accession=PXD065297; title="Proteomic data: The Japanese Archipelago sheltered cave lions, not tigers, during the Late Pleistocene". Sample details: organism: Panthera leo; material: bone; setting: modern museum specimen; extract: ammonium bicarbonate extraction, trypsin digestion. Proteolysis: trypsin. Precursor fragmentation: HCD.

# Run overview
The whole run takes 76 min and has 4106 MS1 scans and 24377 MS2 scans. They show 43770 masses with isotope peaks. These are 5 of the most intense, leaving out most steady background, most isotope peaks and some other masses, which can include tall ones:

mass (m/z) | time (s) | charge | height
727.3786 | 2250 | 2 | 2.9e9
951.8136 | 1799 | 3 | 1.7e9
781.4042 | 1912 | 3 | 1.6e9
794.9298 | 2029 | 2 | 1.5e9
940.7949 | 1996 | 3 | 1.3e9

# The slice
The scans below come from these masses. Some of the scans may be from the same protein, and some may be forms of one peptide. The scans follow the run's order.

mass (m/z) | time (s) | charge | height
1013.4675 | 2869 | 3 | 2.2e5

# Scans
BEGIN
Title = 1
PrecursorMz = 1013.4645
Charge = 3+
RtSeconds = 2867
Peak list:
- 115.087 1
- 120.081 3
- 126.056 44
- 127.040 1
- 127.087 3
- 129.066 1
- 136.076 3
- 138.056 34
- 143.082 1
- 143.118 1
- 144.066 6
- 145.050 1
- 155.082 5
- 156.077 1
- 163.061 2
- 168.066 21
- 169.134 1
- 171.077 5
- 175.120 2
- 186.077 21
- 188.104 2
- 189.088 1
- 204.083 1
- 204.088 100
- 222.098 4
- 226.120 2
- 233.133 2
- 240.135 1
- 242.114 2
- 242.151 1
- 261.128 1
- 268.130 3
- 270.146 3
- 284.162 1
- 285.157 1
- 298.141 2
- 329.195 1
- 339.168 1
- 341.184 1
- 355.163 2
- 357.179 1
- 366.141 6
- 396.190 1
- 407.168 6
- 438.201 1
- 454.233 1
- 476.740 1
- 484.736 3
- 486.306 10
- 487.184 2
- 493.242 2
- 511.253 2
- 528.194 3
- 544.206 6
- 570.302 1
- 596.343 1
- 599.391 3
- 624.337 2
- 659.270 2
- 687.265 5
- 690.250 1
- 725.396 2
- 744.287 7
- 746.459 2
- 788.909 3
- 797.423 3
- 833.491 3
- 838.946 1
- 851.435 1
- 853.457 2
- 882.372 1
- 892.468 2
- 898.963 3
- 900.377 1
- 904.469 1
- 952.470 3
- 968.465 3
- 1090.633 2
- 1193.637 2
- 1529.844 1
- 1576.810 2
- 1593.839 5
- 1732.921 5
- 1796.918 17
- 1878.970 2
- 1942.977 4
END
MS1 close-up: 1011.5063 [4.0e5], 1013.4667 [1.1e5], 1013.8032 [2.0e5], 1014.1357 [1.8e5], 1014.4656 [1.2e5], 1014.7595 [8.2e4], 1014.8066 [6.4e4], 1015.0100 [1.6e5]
Matched peaks:
y1 +R 175.120
y4 +PTL 486.306
y5 +L 599.391
y6 +F 746.459
y7 +S 833.491
y10 +GSL 1090.633
b2 +M[Oxidation]I 261.128
b4-17 487.184
b5-17 544.206
a2 233.133
oxonium HexNAc fragment 138.056
oxonium HexNAc fragment 144.066
oxonium HexNAc-2H2O 168.066
oxonium HexNAc-H2O 186.077
oxonium HexNAc 204.088
oxonium HexHexNAc 366.141
oxonium Hex2HexNAc 528.194
Y0^2 797.423
Y1^2 898.963
Y0 1593.839
Y1 1796.918
Y1+Fuc 1942.977
internal IEN-18 339.168
internal IEN 357.179
imm F 120.081
Candidate: M[Oxidation]IEN[Glycan:HexNAc4Hex3Fuc1]GSLSFLPTLR (confidence 90%)
Source protein: Biglycan (BGN, A0A8C8XXM3, Panthera leo)

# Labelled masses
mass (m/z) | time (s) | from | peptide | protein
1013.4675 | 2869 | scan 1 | M[Oxidation]IEN[Glycan:HexNAc4Hex3Fuc1]GSLSFLPTLR | BGN